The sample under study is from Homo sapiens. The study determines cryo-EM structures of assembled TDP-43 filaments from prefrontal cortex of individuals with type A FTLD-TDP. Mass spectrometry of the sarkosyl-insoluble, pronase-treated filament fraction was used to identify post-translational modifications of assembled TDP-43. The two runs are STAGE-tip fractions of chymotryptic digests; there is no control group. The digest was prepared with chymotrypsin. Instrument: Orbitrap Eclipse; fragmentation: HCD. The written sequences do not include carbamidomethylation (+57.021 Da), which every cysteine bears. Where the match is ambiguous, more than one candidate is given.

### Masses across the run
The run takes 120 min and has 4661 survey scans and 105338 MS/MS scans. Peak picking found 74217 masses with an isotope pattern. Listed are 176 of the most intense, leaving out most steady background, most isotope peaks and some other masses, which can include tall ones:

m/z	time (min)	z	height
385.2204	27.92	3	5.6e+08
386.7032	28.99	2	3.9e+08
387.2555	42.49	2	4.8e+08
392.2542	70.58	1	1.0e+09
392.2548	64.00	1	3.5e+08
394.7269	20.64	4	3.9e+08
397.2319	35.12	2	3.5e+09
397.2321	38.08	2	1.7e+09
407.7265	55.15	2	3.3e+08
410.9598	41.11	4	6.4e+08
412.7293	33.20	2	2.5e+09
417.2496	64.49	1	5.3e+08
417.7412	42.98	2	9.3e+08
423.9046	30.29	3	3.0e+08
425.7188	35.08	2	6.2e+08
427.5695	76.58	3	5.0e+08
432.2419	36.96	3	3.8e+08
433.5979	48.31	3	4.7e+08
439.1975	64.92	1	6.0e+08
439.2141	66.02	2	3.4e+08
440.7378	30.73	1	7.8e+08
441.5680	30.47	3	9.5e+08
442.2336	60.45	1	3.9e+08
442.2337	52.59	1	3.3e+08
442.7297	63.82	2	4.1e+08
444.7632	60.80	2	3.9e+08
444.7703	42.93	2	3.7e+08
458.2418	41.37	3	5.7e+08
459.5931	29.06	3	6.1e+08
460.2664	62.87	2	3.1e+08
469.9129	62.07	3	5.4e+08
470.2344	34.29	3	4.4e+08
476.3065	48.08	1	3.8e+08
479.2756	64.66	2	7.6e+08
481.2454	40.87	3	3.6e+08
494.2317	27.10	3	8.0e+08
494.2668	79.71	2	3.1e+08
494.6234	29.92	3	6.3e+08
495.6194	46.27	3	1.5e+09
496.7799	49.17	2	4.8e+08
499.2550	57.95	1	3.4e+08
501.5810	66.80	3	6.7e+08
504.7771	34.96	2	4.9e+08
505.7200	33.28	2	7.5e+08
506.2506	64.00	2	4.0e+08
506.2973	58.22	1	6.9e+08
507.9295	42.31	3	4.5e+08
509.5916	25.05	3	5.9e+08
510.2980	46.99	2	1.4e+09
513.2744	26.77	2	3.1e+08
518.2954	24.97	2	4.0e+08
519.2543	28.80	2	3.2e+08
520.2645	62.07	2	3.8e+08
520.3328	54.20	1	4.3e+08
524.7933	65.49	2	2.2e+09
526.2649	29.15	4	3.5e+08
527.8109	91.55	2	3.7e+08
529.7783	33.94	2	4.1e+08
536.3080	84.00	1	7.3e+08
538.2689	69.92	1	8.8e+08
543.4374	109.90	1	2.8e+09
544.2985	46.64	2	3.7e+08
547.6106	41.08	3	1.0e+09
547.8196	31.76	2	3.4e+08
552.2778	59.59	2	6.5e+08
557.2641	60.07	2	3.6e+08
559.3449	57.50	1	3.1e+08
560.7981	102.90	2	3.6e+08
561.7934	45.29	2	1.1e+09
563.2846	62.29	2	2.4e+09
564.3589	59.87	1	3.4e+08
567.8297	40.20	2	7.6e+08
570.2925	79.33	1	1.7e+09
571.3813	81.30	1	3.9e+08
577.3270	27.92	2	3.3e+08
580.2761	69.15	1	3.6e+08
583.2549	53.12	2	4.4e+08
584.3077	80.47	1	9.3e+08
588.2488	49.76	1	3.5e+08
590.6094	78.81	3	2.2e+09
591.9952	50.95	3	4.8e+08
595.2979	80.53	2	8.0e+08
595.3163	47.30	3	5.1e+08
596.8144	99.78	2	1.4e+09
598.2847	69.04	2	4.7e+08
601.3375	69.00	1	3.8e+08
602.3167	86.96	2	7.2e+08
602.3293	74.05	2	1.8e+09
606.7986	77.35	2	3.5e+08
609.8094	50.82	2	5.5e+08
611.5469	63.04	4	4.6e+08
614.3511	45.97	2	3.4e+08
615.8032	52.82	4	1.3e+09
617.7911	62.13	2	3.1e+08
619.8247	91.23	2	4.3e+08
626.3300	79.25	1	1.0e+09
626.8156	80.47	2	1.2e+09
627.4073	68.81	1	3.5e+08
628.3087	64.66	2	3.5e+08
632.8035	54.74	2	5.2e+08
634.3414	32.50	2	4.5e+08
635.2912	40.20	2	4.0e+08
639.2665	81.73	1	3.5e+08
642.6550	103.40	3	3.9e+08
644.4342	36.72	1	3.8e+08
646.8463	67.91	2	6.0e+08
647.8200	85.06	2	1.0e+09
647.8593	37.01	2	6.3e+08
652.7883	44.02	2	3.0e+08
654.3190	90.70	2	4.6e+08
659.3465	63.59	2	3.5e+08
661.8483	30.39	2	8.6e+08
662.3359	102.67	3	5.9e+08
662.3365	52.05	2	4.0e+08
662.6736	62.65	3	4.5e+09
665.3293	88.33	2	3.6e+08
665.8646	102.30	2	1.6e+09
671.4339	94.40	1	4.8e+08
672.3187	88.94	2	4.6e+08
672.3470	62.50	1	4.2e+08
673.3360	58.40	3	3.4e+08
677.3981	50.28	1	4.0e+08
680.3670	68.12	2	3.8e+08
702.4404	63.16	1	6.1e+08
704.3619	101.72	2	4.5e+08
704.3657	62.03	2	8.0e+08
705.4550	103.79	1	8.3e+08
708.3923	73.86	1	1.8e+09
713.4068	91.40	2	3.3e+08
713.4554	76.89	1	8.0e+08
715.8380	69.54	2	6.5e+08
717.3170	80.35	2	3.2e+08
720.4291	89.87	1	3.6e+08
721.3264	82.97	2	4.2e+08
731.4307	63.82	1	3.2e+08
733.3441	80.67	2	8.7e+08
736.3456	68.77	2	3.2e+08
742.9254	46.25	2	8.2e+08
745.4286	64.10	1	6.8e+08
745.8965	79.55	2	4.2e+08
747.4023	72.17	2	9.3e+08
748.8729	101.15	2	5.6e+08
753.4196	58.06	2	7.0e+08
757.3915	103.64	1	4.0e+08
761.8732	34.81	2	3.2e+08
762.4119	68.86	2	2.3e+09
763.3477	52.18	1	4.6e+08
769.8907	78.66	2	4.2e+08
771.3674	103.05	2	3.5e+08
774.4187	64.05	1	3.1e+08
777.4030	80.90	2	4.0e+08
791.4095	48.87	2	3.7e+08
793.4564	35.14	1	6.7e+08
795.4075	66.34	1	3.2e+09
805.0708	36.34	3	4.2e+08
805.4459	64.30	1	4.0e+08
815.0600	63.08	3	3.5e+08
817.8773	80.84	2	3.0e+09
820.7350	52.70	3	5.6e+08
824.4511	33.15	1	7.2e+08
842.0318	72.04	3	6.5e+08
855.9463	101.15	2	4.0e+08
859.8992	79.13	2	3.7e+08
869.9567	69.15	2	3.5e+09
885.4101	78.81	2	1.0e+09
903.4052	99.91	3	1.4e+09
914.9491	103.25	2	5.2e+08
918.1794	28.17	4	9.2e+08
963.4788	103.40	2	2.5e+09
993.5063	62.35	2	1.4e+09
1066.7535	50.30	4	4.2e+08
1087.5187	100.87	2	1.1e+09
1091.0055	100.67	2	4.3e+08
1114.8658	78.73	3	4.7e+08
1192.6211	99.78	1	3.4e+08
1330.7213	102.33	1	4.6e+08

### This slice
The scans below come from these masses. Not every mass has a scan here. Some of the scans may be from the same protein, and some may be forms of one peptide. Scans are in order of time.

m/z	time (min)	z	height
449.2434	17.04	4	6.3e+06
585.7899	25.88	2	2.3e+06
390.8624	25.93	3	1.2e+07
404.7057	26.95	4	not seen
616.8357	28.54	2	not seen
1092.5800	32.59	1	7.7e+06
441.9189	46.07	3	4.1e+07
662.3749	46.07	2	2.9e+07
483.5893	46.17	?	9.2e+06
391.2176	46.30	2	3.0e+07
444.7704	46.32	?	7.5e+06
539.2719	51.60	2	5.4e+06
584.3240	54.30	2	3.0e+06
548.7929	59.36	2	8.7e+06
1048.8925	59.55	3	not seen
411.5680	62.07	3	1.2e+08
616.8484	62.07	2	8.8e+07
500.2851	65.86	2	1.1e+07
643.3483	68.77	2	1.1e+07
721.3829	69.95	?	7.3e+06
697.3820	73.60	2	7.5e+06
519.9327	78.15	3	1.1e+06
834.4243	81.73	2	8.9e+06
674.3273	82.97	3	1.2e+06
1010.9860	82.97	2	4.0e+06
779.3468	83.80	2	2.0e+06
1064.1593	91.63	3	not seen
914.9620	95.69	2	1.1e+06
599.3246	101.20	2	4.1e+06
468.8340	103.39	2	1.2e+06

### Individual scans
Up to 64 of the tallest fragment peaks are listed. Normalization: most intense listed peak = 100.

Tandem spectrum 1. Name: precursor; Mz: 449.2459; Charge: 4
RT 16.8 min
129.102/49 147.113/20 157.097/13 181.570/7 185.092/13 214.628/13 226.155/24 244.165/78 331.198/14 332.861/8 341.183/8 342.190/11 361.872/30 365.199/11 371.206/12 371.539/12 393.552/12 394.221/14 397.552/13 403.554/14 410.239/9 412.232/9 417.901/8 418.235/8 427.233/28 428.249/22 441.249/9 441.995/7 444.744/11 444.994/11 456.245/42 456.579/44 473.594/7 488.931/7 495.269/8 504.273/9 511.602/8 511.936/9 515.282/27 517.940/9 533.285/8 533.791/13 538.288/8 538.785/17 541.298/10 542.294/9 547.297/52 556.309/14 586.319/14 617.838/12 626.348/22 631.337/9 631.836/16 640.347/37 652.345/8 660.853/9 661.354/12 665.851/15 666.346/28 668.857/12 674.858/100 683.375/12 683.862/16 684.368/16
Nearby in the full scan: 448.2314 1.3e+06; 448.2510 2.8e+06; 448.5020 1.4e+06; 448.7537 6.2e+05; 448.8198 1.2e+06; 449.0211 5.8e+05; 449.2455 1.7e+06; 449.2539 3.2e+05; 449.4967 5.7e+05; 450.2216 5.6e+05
Suggested sequence: ERERRLPSSPASPSPK (90%)
Annotated peaks: 129.102 (y1-H2O) | 147.113 (y1) | 157.097 (y3-H2O++) | 185.092 (int(PS)) | 214.628 (y4++) | 226.155 (y2-H2O) | 244.165 (y2) | 331.198 (y3) | 342.190 (y7++) | 371.206 (b9+++) | 371.539 (b9+++ isotope) | 403.554 (b10+++) | 410.239 (y4-H2O) | 412.232 (b6-NH3++) | 427.233 (b11+++) | 428.249 (y4) | 444.744 (p-H2O++++) | 444.994 (p-NH3++++) | 456.245 (b12+++) | 456.579 (b12+++ isotope) | 504.273 (b8-NH3++) | 515.282 (y5) | 547.297 (b9-H2O++) | 586.319 (y6) | 631.337 (b11-H2O++) | 631.836 (b11-NH3++) | 640.347 (b11++) | 666.346 (y7-NH3) | 674.858 (b12-H2O++) | 683.375 (y7) | 683.862 (b12++) | 684.368 (b12++ isotope)

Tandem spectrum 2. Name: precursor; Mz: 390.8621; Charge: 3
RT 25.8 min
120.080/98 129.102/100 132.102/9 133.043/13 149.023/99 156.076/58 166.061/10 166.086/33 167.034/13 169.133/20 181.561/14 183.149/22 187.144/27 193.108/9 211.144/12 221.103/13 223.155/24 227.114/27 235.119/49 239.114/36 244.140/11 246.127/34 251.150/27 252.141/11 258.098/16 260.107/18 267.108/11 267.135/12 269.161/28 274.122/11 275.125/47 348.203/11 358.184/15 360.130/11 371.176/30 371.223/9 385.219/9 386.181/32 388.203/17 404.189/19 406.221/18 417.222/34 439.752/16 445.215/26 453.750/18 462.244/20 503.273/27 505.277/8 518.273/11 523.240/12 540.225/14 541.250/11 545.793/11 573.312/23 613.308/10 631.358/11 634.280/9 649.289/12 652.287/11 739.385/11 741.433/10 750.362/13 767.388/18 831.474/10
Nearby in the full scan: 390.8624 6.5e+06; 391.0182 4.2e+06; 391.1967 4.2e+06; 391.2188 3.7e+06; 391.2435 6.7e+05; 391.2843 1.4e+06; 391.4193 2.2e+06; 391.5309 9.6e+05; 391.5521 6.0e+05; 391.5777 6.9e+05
Suggested sequence: KVCIEHHTF (99%)
Annotated peaks: 120.080 (F immonium) | 133.043 (C(cam) immonium) | 166.086 (y1) | 211.144 (b2-NH3) | 251.150 (b4++) | 267.135 (y2) | 371.176 (b3-NH3) | 386.181 (y3-H2O) | 388.203 (b3) | 404.189 (y3) | 523.240 (y4-H2O) | 540.225 (int(CIEH)) | 541.250 (y4) | 613.308 (b5-NH3) | 652.287 (y5-H2O) | 750.362 (b6-NH3) | 767.388 (b6)

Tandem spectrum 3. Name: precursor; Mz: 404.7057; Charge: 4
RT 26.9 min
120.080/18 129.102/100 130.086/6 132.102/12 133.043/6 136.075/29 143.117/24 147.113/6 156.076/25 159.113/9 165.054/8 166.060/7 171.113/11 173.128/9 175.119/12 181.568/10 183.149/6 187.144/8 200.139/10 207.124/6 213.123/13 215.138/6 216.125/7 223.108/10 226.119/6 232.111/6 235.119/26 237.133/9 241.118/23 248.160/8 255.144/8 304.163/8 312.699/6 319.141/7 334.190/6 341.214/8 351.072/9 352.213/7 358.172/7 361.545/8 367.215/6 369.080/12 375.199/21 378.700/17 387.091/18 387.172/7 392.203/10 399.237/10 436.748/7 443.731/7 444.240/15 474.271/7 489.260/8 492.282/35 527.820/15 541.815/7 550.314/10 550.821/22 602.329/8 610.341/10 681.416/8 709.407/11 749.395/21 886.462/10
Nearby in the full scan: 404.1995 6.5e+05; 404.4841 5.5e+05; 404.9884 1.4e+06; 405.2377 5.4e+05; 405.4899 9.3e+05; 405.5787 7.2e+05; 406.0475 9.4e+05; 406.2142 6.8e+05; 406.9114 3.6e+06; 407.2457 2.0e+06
Suggested sequence: AKCVSSPHFQVAER (99%)
Annotated peaks: 120.080 (F immonium) | 133.043 (C(cam) immonium) | 175.119 (y1) | 200.139 (b2) | 304.163 (y2) | 358.172 (y3-NH3) | 375.199 (y3) | 443.731 (y7++) | 474.271 (y4) | 602.329 (y5) | 749.395 (y6) | 886.462 (y7)

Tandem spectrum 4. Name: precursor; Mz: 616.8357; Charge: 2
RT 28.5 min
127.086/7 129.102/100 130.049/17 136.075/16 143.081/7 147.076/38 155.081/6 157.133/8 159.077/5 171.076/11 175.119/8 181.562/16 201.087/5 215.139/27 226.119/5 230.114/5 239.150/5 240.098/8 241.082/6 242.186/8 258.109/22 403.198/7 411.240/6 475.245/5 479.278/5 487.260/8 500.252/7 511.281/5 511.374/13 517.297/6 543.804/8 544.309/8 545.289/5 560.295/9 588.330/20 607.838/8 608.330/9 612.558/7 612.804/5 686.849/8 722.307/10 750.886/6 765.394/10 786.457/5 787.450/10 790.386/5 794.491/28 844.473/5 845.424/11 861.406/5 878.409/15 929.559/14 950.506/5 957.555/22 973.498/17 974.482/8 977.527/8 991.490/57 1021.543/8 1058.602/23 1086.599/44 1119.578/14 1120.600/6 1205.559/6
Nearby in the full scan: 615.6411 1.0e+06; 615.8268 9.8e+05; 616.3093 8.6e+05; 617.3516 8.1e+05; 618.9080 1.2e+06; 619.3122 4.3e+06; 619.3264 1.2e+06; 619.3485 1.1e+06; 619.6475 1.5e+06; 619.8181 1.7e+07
Suggested sequence: IKIRPGEYEQ (99%)
Annotated peaks: 127.086 (int(PG-CO)) | 130.049 (y1-NH3) | 136.075 (Y immonium) | 147.076 (y1) | 155.081 (int(PG)) | 242.186 (b2) | 258.109 (y2-H2O) | 479.278 (b8++) | 511.374 (b4) | 543.804 (b9++) | 544.309 (b9++ isotope) | 560.295 (y9++) | 607.838 (p-H2O++) | 608.330 (p-NH3++) | 722.307 (y6) | 794.491 (b7) | 878.409 (y7) | 929.559 (a8) | 957.555 (b8) | 991.490 (y8) | 1058.602 (a9) | 1086.599 (b9) | 1119.578 (y9)

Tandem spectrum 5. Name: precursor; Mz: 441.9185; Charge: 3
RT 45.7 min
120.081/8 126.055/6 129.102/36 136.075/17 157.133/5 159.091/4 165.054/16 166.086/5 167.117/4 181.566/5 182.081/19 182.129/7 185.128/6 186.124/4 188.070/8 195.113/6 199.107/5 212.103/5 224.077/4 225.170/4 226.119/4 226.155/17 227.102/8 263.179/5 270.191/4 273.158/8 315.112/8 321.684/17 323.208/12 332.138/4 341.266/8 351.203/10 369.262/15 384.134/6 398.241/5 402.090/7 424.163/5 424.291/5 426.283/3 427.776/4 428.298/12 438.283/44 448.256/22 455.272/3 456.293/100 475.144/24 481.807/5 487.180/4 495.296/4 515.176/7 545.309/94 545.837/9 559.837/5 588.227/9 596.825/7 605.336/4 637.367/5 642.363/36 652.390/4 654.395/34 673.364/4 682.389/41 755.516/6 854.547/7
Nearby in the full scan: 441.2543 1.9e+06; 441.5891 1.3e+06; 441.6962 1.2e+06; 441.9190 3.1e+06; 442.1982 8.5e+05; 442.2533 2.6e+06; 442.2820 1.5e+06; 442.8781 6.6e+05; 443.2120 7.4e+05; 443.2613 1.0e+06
Suggested sequence: RLVSPEPPPKGF (99%)
Annotated peaks: 120.081 (F immonium) | 166.086 (y1) | 167.117 (int(PP-CO)) | 186.124 (int(KG)) | 195.113 (int(PP)) | 199.107 (int(PE-CO)) | 226.155 (int(PK)) | 227.102 (int(PE)) | 270.191 (b2) | 273.158 (y5++) | 321.684 (y6++) | 323.208 (int(PPK)) | 341.266 (a3) | 351.203 (y3) | 369.262 (b3) | 428.298 (a4) | 438.283 (b4-H2O) | 448.256 (y4) | 456.293 (b4) | 545.309 (y5) | 642.363 (y6) | 654.395 (a6) | 682.389 (b6)

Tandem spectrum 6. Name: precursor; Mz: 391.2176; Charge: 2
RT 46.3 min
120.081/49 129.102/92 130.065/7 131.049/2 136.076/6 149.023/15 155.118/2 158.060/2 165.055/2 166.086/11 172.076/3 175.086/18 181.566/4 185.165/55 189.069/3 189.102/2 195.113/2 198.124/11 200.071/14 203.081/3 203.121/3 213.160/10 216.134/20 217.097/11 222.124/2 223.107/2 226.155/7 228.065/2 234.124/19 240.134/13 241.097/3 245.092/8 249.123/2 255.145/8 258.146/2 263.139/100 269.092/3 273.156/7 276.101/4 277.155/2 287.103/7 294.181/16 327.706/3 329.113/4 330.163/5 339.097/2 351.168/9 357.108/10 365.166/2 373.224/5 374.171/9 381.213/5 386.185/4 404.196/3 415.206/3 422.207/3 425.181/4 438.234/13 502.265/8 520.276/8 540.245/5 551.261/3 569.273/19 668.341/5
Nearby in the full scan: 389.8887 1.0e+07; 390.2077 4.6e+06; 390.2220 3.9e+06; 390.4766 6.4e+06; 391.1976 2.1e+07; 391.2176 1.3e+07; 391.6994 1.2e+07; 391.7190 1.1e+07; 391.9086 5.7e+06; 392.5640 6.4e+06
Suggested sequence: LVMGSKF (99%)
Annotated peaks: 120.081 (F immonium) | 166.086 (y1) | 185.165 (a2) | 213.160 (b2) | 255.145 (int(GSK-H2O)) | 273.156 (int(GSK)) | 276.101 (int(MGS)) | 277.155 (y2-NH3) | 294.181 (y2) | 381.213 (y3) | 404.196 (int(MGSK)) | 438.234 (y4) | 551.261 (y5-H2O) | 569.273 (y5) | 668.341 (y6)

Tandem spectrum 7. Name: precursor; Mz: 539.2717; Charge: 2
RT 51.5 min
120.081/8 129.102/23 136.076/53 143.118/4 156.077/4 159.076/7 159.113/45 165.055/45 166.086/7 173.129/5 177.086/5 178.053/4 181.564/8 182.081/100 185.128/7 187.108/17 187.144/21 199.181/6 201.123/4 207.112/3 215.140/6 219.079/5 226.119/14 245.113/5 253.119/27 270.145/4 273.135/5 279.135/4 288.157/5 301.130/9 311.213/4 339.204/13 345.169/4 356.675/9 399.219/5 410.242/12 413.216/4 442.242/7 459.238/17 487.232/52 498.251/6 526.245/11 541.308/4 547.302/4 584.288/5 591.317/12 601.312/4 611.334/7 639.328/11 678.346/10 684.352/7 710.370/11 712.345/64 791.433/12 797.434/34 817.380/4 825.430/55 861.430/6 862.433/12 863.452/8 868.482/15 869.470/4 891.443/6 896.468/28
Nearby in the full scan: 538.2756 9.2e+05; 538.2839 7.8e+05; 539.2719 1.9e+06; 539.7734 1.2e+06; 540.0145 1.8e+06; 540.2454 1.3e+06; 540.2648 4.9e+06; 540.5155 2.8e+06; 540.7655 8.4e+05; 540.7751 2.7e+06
Suggested sequence: SVYHPQLAY (99%)
Annotated peaks: 136.076 (Y immonium) | 159.113 (a2) | 182.081 (y1) | 185.128 (int(LA)) | 187.108 (b2) | 226.119 (int(PQ)) | 253.119 (y2) | 273.135 (int(YH-CO)) | 301.130 (int(YH)) | 339.204 (int(PQL)) | 356.675 (b6++) | 410.242 (int(PQLA)) | 413.216 (b7++) | 459.238 (a4) | 487.232 (b4) | 526.245 (int(YHPQ)) | 584.288 (b5) | 591.317 (y5) | 684.352 (a6) | 712.345 (b6) | 797.434 (a7) | 825.430 (b7) | 891.443 (y7) | 896.468 (b8)

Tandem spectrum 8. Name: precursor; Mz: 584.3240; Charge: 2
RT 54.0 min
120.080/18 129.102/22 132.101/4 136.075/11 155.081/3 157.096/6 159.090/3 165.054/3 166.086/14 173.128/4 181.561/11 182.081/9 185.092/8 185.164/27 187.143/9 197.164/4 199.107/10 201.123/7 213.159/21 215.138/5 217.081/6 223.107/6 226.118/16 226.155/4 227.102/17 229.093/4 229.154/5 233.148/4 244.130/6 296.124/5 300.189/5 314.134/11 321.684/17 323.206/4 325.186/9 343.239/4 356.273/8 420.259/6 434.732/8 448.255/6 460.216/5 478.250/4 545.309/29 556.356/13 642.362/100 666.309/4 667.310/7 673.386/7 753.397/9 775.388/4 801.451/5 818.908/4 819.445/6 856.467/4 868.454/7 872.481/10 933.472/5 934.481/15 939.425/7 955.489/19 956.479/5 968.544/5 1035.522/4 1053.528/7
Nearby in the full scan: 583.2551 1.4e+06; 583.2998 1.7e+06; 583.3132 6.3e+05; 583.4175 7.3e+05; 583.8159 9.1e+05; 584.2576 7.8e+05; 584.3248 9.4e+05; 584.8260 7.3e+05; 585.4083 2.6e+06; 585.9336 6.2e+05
Against scan 5, the neutral mass is about 156.10 Da lighter. The peaks in common include scan 5's y1, y4, y5, y6 and y6++. Moved by the same mass: that scan's b3 to 213.159 (b2 here), b4 to 300.189 (b3 here).
Suggested sequence: LVSPEPPPKGF (99%)
Annotated peaks: 120.080 (F immonium) | 157.096 (int(SP-CO)) | 166.086 (y1) | 185.092 (int(SP)) | 185.164 (a2) | 199.107 (int(PE-CO)) | 213.159 (b2) | 223.107 (y2) | 226.155 (int(PK)) | 227.102 (int(PE)) | 296.124 (int(SPE-H2O)) | 300.189 (b3) | 314.134 (int(SPE)) | 321.684 (y6++) | 323.206 (int(PPK)) | 420.259 (int(PPPK)) | 434.732 (y8++) | 448.255 (y4) | 478.250 (y9++) | 545.309 (y5) | 642.362 (y6) | 753.397 (y7-H2O) | 868.454 (y8) | 955.489 (y9)

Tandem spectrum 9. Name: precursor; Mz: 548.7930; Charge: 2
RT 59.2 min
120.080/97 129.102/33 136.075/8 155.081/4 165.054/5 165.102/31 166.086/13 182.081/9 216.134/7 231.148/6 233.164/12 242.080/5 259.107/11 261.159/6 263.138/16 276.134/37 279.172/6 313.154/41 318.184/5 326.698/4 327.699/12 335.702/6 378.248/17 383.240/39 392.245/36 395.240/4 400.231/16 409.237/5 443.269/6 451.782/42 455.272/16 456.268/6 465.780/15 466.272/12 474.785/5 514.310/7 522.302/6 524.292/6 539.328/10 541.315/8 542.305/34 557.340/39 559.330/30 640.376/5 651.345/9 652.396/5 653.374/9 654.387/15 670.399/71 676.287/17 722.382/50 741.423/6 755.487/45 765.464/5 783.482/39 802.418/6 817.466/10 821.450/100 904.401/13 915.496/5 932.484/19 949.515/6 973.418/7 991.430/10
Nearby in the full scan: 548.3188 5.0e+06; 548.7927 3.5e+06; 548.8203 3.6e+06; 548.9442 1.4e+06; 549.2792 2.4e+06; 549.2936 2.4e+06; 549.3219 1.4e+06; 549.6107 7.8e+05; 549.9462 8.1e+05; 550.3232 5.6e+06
Suggested sequence: FQVAERALY (99%)
Annotated peaks: 120.080 (F immonium) | 136.075 (Y immonium) | 182.081 (y1) | 259.107 (b2-NH3) | 276.134 (b2) | 522.302 (y4) | 651.345 (y5) | 722.382 (y6) | 802.418 (b7) | 821.450 (y7) | 915.496 (b8) | 932.484 (y8-NH3) | 949.515 (y8)

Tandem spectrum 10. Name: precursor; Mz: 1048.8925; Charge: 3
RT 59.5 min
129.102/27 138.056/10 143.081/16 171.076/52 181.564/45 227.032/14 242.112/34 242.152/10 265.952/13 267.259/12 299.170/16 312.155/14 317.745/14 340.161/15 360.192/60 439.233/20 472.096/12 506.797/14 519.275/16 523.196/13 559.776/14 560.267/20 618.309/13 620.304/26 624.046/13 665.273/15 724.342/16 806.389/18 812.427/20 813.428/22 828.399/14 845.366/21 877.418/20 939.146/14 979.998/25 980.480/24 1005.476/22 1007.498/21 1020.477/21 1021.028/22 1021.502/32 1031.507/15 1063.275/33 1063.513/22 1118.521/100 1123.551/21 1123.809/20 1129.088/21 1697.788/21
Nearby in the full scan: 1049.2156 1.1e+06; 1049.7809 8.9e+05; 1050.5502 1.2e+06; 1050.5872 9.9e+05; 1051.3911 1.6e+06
Suggested sequence: none found

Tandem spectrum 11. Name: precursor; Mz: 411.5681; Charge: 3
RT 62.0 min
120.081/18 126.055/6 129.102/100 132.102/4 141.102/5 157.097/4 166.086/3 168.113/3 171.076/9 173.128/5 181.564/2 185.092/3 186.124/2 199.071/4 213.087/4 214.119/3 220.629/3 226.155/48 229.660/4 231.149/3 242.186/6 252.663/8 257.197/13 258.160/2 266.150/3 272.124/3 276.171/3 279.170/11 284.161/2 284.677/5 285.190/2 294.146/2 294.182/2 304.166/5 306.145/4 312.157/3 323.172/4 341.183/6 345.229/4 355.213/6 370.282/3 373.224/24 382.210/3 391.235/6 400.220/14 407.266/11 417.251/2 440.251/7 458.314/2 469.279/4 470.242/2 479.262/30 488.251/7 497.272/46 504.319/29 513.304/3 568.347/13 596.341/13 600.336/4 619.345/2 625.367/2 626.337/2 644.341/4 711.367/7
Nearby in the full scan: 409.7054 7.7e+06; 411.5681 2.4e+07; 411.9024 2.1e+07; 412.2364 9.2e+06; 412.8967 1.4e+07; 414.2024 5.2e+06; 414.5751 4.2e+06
Suggested sequence: ESLKGVDPKFL (98%)
Annotated peaks: 120.081 (F immonium) | 132.102 (y1) | 199.071 (b2-H2O) | 220.629 (b4-H2O++) | 252.663 (y4++) | 272.124 (int(GVD)) | 279.170 (y2) | 285.190 (int(KGV)) | 312.157 (b3-H2O) | 341.183 (int(DPK)) | 373.224 (int(PKF)) | 400.220 (int(KGVD)) | 407.266 (y3) | 440.251 (b4-H2O) | 488.251 (int(DPKF)) | 497.272 (b5-H2O) | 504.319 (y4) | 596.341 (b6-H2O) | 619.345 (y5) | 711.367 (b7-H2O)

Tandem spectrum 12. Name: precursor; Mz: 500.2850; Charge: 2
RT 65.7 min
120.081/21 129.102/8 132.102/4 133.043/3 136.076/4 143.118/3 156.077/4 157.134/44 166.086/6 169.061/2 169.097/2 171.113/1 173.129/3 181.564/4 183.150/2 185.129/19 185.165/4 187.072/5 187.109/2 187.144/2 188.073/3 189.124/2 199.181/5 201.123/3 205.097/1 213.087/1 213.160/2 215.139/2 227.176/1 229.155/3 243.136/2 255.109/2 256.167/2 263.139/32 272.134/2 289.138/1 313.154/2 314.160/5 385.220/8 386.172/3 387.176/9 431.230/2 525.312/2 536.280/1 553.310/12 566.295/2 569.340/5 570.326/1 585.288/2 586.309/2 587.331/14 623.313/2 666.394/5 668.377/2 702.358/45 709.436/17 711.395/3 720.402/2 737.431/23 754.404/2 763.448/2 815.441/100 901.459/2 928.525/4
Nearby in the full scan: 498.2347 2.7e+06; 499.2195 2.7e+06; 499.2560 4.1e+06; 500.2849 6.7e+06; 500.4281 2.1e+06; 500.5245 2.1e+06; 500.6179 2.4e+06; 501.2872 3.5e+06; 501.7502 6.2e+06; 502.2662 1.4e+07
Suggested sequence: ALIDRPAPF (99%)
Annotated peaks: 120.081 (F immonium) | 157.134 (a2) | 166.086 (y1) | 169.097 (int(PA)) | 185.129 (b2) | 199.181 (int(LI-CO)) | 227.176 (int(LI)) | 263.139 (y2) | 272.134 (int(DR)) | 385.220 (int(IDR)) | 431.230 (y4) | 569.340 (b5) | 587.331 (y5) | 666.394 (b6) | 702.358 (y6) | 709.436 (a7) | 720.402 (b7-NH3) | 737.431 (b7) | 815.441 (y7) | 928.525 (y8)

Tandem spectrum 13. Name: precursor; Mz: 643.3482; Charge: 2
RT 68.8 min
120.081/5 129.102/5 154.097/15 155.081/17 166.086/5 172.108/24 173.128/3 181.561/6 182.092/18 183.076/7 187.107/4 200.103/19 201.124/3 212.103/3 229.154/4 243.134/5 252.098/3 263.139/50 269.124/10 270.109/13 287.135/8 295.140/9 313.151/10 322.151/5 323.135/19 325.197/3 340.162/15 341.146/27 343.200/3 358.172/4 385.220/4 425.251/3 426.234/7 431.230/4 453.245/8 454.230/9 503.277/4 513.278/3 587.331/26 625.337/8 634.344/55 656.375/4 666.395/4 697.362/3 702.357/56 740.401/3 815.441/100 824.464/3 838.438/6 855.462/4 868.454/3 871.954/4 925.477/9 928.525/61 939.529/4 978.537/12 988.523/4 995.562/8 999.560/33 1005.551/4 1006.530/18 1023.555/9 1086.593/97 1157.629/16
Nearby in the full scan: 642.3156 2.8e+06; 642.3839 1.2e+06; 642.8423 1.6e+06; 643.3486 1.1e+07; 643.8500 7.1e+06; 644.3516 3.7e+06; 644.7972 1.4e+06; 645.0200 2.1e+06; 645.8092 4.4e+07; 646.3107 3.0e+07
Against scan 12, the neutral mass is about 286.13 Da heavier. The peaks in common include that scan's y1, y2, y4, y5, y6, y7 and y8. Shifted by that mass: that scan's b5 to 855.462 (b8 here), b7 to 1023.555 (b10 here).
Suggested sequence: QASALIDRPAPF (99%)
Annotated peaks: 120.081 (F immonium) | 166.086 (y1) | 172.108 (a2) | 182.092 (b2-H2O) | 183.076 (b2-NH3) | 200.103 (b2) | 263.139 (y2) | 269.124 (b3-H2O) | 270.109 (b3-NH3) | 287.135 (b3) | 325.197 (int(RPA)) | 340.162 (b4-H2O) | 341.146 (b4-NH3) | 343.200 (int(ASAL)) | 358.172 (b4) | 385.220 (int(IDR)) | 431.230 (y4) | 453.245 (b5-H2O) | 454.230 (b5-NH3) | 503.277 (b10-H2O++) | 587.331 (y5) | 634.344 (p-H2O++) | 702.357 (y6) | 815.441 (y7) | 838.438 (b8-NH3) | 855.462 (b8) | 928.525 (y8) | 995.562 (a10) | 999.560 (y9) | 1005.551 (b10-H2O) | 1006.530 (b10-NH3) | 1023.555 (b10) | 1086.593 (y10) | 1157.629 (y11)

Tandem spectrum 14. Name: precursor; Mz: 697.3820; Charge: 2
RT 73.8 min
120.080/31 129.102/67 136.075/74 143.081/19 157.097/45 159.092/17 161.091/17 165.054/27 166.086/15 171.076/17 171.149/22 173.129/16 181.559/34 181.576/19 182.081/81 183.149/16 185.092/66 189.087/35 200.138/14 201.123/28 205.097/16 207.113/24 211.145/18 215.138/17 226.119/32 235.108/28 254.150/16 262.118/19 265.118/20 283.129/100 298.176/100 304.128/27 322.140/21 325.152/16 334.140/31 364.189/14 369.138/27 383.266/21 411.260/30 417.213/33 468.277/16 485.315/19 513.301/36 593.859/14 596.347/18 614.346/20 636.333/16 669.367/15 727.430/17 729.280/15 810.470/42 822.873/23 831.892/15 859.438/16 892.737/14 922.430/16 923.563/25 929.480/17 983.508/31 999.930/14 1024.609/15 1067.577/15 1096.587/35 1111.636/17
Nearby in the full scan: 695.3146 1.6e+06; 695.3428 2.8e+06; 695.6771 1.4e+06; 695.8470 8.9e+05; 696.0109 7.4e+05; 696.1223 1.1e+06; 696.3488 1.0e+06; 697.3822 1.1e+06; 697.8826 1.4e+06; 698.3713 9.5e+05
Suggested sequence: SPIIGKDVLTSTY (99%)
Annotated peaks: 136.075 (Y immonium) | 157.097 (a2) | 182.081 (y1) | 185.092 (b2) | 265.118 (y2-H2O) | 283.129 (y2) | 298.176 (b3) | 383.266 (a4) | 411.260 (b4) | 468.277 (b5) | 810.470 (b8) | 923.563 (b9) | 983.508 (y9) | 1024.609 (b10) | 1096.587 (y10) | 1111.636 (b11)

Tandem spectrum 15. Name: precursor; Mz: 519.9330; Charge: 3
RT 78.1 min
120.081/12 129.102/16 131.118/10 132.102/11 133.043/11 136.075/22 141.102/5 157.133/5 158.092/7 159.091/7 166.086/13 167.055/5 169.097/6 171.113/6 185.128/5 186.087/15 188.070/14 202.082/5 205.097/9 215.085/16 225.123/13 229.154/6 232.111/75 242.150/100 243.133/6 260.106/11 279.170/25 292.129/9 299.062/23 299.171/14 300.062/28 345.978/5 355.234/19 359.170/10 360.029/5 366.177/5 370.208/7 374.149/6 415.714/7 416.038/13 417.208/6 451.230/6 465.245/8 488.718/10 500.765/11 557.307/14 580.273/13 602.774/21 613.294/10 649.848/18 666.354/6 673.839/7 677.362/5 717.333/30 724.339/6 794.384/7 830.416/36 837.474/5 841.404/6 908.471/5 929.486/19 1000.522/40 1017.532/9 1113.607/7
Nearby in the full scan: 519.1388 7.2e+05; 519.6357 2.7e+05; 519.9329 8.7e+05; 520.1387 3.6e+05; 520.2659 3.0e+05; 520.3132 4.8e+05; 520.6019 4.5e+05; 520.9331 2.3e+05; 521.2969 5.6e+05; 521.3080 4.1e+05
Suggested sequence: CVNAIAVLHEERF (99%)
Annotated peaks: 120.081 (F immonium) | 133.043 (a1) | 166.086 (y1) | 232.111 (a2) | 260.106 (b2) | 299.171 (int(NAI)) | 355.234 (int(AIAV)) | 359.170 (y5++) | 370.208 (int(NAIA)) | 374.149 (b3) | 415.714 (y6++) | 451.230 (y3) | 465.245 (y7++) | 500.765 (y8++) | 557.307 (y9++) | 580.273 (y4) | 649.848 (y11++) | 717.333 (y5) | 830.416 (y6) | 929.486 (y7) | 1000.522 (y8) | 1113.607 (y9)

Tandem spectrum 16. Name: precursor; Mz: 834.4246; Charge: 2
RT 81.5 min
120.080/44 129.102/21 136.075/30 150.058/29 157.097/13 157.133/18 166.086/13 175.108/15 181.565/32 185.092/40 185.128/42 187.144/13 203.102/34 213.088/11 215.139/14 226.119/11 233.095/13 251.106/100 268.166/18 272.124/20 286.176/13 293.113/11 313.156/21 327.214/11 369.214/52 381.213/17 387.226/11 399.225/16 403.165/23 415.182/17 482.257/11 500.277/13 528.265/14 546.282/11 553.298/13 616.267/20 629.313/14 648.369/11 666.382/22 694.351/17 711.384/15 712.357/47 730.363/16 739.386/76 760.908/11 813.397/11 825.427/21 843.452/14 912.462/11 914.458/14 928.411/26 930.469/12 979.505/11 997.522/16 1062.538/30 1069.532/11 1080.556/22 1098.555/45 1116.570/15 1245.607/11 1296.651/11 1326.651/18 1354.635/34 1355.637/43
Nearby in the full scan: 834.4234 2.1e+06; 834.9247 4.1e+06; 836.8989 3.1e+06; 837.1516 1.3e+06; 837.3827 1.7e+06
Suggested sequence: IATTPSITTETISTTM (90%)
Annotated peaks: 150.058 (y1) | 157.133 (a2) | 185.128 (b2) | 233.095 (y2-H2O) | 251.106 (y2) | 268.166 (b3-H2O) | 286.176 (b3) | 369.214 (b4-H2O) | 387.226 (b4) | 399.225 (int(TPSI)) | 553.298 (b6-H2O) | 629.313 (int(PSITTE)) | 666.382 (b7-H2O) | 997.522 (b10-H2O) | 1116.570 (b11)

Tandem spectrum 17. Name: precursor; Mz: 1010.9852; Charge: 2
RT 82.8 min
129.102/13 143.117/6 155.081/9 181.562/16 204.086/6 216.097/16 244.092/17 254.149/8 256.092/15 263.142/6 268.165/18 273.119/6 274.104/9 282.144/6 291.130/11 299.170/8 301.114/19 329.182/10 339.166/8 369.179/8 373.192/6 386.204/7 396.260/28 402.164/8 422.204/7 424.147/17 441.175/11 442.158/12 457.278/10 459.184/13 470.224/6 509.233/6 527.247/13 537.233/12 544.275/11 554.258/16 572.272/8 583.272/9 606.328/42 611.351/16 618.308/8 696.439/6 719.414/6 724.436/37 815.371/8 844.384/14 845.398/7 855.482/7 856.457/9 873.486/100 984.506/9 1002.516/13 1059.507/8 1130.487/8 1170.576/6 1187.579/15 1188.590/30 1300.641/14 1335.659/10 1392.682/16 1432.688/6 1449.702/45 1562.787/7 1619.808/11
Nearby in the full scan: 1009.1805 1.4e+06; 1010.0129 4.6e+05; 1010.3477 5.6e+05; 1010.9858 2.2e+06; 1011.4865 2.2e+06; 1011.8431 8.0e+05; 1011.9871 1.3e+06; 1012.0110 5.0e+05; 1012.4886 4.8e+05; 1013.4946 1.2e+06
Suggested sequence: GTDQGIGGFGEEPGIKSQLM (99%)
Annotated peaks: 155.081 (int(PG)) | 216.097 (int(SQ)) | 244.092 (int(DQ)) | 256.092 (b3-H2O) | 263.142 (y2) | 268.165 (int(PGI)) | 274.104 (b3) | 299.170 (int(QGI)) | 301.114 (int(DQG)) | 329.182 (int(SQL)) | 373.192 (y3-H2O) | 396.260 (int(PGIK)) | 402.164 (b4) | 441.175 (b5-H2O) | 442.158 (b5-NH3) | 457.278 (int(IKSQ)) | 459.184 (b5) | 544.275 (a6) | 554.258 (b6-H2O) | 572.272 (b6) | 606.328 (y5) | 611.351 (int(PGIKSQ)) | 719.414 (y6) | 815.371 (b9-H2O) | 855.482 (y8-H2O) | 856.457 (y8-NH3) | 873.486 (y8) | 1170.576 (y11-H2O) | 1188.590 (y11) | 1335.659 (y12) | 1392.682 (y13) | 1432.688 (y14-NH3) | 1449.702 (y14) | 1562.787 (y15) | 1619.808 (y16)

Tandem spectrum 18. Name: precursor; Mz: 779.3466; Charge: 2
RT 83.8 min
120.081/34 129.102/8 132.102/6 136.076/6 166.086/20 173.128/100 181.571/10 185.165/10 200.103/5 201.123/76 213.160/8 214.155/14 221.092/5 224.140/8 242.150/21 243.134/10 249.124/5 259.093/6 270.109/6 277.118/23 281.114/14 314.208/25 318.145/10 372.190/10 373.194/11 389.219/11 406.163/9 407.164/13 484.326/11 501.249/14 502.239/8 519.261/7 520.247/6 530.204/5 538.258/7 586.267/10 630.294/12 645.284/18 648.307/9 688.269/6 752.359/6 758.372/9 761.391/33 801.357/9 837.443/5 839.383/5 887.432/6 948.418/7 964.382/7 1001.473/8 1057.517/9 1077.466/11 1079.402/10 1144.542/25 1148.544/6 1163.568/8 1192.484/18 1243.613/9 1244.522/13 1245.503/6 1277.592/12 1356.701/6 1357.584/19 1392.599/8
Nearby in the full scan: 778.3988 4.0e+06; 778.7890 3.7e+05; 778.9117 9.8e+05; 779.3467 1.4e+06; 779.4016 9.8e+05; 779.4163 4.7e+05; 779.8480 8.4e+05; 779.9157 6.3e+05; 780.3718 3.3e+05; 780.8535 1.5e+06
Suggested sequence: TVIGDYHGSAFEDF (90%)
Annotated peaks: 120.081 (F immonium) | 136.076 (Y immonium) | 166.086 (y1) | 173.128 (a2) | 201.123 (b2) | 281.114 (y2) | 314.208 (b3) | 630.294 (b12-H2O++) | 1001.473 (b10) | 1148.544 (b11) | 1277.592 (b12) | 1357.584 (y12) | 1392.599 (b13)

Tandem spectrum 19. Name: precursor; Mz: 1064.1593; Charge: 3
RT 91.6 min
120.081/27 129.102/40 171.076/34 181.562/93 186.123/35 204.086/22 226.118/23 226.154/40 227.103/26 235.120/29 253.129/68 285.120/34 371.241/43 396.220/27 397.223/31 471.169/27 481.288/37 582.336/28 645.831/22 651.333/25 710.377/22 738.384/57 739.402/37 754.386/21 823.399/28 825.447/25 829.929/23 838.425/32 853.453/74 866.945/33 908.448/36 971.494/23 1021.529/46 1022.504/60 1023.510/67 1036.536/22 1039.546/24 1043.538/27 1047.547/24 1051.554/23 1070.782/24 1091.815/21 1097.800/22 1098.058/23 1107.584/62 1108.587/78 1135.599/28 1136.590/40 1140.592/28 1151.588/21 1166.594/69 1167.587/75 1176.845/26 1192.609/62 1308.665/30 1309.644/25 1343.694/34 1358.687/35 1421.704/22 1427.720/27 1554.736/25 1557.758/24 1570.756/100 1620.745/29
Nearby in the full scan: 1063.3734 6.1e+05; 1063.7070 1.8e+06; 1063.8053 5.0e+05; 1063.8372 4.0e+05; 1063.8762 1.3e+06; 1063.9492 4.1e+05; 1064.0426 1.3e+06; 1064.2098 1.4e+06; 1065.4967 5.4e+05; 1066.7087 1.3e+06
Suggested sequence: RTLPPSSNPTGAEFDPEEDEPTLEAAWPH (90%)
Annotated peaks: 120.081 (F immonium) | 186.123 (b3++) | 235.120 (y2-H2O) | 253.129 (y2) | 371.241 (b3) | 645.831 (b13-H2O++) | 739.402 (b7) | 823.399 (y7) | 853.453 (b8) | 1021.529 (y9) | 1051.554 (b10) | 1108.587 (b11) | 1308.665 (b13) | 1570.756 (b15) | 1620.745 (y14)

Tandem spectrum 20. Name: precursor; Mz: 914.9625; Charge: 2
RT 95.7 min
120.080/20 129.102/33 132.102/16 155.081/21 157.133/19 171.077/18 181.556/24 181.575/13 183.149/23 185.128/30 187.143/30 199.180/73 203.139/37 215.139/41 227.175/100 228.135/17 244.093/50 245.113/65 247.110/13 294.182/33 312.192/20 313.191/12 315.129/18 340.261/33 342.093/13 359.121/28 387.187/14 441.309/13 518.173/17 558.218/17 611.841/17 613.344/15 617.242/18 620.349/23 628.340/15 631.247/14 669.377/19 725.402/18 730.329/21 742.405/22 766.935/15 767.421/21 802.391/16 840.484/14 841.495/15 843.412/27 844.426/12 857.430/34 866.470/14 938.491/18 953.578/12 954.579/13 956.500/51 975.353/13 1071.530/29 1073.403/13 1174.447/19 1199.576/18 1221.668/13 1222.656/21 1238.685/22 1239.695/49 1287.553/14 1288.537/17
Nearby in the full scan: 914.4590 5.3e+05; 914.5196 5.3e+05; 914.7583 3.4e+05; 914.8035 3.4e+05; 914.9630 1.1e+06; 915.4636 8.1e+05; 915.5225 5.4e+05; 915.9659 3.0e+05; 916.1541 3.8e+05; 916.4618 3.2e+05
Suggested sequence: IIITGDEDVDQDQALAL (99%)
Annotated peaks: 132.102 (y1) | 185.128 (y2-H2O) | 199.180 (a2) | 203.139 (y2) | 227.175 (b2) | 313.191 (int(QAL)) | 315.129 (int(DQA)) | 340.261 (b3) | 359.121 (int(DQD)) | 387.187 (int(ITGD)) | 441.309 (b4) | 613.344 (b6) | 742.405 (b7) | 857.430 (b8) | 938.491 (b9-H2O) | 956.500 (b9) | 1071.530 (b10) | 1199.576 (b11)

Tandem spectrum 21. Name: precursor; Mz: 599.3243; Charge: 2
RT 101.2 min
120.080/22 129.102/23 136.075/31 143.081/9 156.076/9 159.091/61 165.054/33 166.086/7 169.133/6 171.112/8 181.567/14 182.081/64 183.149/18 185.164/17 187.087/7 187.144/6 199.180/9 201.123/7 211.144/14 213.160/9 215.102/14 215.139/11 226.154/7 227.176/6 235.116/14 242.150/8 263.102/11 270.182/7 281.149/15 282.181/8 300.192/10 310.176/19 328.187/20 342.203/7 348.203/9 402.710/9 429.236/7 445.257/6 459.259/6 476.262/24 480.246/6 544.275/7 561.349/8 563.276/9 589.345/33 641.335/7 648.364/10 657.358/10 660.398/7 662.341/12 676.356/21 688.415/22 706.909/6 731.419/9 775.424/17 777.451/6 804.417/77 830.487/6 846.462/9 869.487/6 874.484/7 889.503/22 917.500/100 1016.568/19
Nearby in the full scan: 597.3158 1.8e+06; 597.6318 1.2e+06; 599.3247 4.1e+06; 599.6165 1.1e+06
Suggested sequence: AAWPHLQLVY (99%)
Annotated peaks: 136.075 (Y immonium) | 143.081 (b2) | 159.091 (W immonium) | 182.081 (y1) | 185.164 (int(LV-CO)) | 213.160 (int(LV)) | 242.150 (int(LQ)) | 281.149 (y2) | 348.203 (int(PHL)) | 402.710 (b7++) | 476.262 (int(PHLQ)) | 563.276 (b5) | 589.345 (int(PHLQL)) | 648.364 (a6) | 676.356 (b6) | 688.415 (int(PHLQLV)) | 804.417 (b7) | 869.487 (y7) | 889.503 (a8) | 917.500 (b8) | 1016.568 (b9)

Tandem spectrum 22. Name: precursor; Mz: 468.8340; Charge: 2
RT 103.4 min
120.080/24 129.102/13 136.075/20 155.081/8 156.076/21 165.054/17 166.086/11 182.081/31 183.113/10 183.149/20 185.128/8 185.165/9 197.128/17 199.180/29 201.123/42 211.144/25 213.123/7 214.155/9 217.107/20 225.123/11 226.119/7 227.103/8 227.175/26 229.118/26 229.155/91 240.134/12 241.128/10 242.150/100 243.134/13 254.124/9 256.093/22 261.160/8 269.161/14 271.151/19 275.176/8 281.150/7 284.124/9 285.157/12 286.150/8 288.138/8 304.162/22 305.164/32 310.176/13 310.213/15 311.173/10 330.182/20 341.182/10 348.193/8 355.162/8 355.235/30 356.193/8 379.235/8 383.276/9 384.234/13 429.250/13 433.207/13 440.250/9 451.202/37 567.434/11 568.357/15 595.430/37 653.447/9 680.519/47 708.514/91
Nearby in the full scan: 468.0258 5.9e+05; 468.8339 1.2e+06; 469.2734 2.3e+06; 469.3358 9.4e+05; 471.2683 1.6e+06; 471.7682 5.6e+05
Suggested sequence: LIRVLLPL (95%)
Annotated peaks: 199.180 (a2) | 211.144 (y2-H2O) | 227.175 (b2) | 229.155 (y2) | 383.276 (b3) | 567.434 (a5) | 595.430 (b5) | 680.519 (a6) | 708.514 (b6)

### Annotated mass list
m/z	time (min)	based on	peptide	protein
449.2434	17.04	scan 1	ERERRLPSSPASPSPK	EPB41L1
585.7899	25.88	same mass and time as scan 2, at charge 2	KVCIEHHTF	EPB41L1
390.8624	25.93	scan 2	KVCIEHHTF	EPB41L1
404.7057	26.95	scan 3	AKCVSSPHFQVAER	PPP2R5D (or a close relative)
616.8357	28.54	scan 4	IKIRPGEYEQ	EPB41L1
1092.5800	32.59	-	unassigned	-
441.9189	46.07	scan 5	RLVSPEPPPKGF	EPB41L1
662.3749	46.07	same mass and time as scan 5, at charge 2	RLVSPEPPPKGF	EPB41L1
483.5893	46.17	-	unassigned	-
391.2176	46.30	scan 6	LVMGSKF	EPB41L1
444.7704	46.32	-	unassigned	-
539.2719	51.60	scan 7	SVYHPQLAY	PPP2R5D (or a close relative)
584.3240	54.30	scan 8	LVSPEPPPKGF	EPB41L1
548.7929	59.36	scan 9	FQVAERALY	PPP2R5D (or a close relative)
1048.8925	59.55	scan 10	unassigned	-
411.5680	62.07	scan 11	ESLKGVDPKFL	RPL29
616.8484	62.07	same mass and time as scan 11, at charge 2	ESLKGVDPKFL	RPL29
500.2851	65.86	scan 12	ALIDRPAPF	EPB41L1
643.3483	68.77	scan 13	QASALIDRPAPF	EPB41L1
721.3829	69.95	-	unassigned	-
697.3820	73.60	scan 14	SPIIGKDVLTSTY	EPB41L1
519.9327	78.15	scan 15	CVNAIAVLHEERF	IER3IP1
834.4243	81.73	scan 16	IATTPSITTETISTTM	EPB41L1
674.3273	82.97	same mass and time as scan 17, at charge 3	GTDQGIGGFGEEPGIKSQLM	IER3IP1
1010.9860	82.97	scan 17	GTDQGIGGFGEEPGIKSQLM	IER3IP1
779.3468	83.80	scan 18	TVIGDYHGSAFEDF	EPB41L1
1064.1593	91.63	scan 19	RTLPPSSNPTGAEFDPEEDEPTLEAAWPH	PPP2R5D (or a close relative)
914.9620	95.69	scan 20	IIITGDEDVDQDQALAL	EPB41L1
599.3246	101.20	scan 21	AAWPHLQLVY	PPP2R5D (or a close relative)
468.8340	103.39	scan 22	LIRVLLPL	PPP2R5D

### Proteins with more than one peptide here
- Scans 1, 2, 4, 5, 6, 8, 12, 13, 14, 16, 18 and 20: 12 peptides of Band 4.1-like protein 1 (EPB41L1, Q9H4G0). These scans cover residues 336-345, 365-373, 375-393, 405-416, 533-548, 623-636, 741-756, 784-796 and 828-844 of its 881 residues.
- Scans 3, 7, 9, 19, 21 and 22: 6 peptides of Serine/threonine-protein phosphatase 2A 56 kDa regulatory subunit delta isoform (PPP2R5D, Q14738). These scans cover residues 181-214, 323-330, 337-345 and 408-424 of its 602 residues. 5 of the peptides could also come from a close relative.
- Scans 15 and 17: 2 peptides of Immediate early response 3-interacting protein 1 (IER3IP1, Q9Y5U9). These scans cover residues 15-27 and 34-53 of its 82 residues.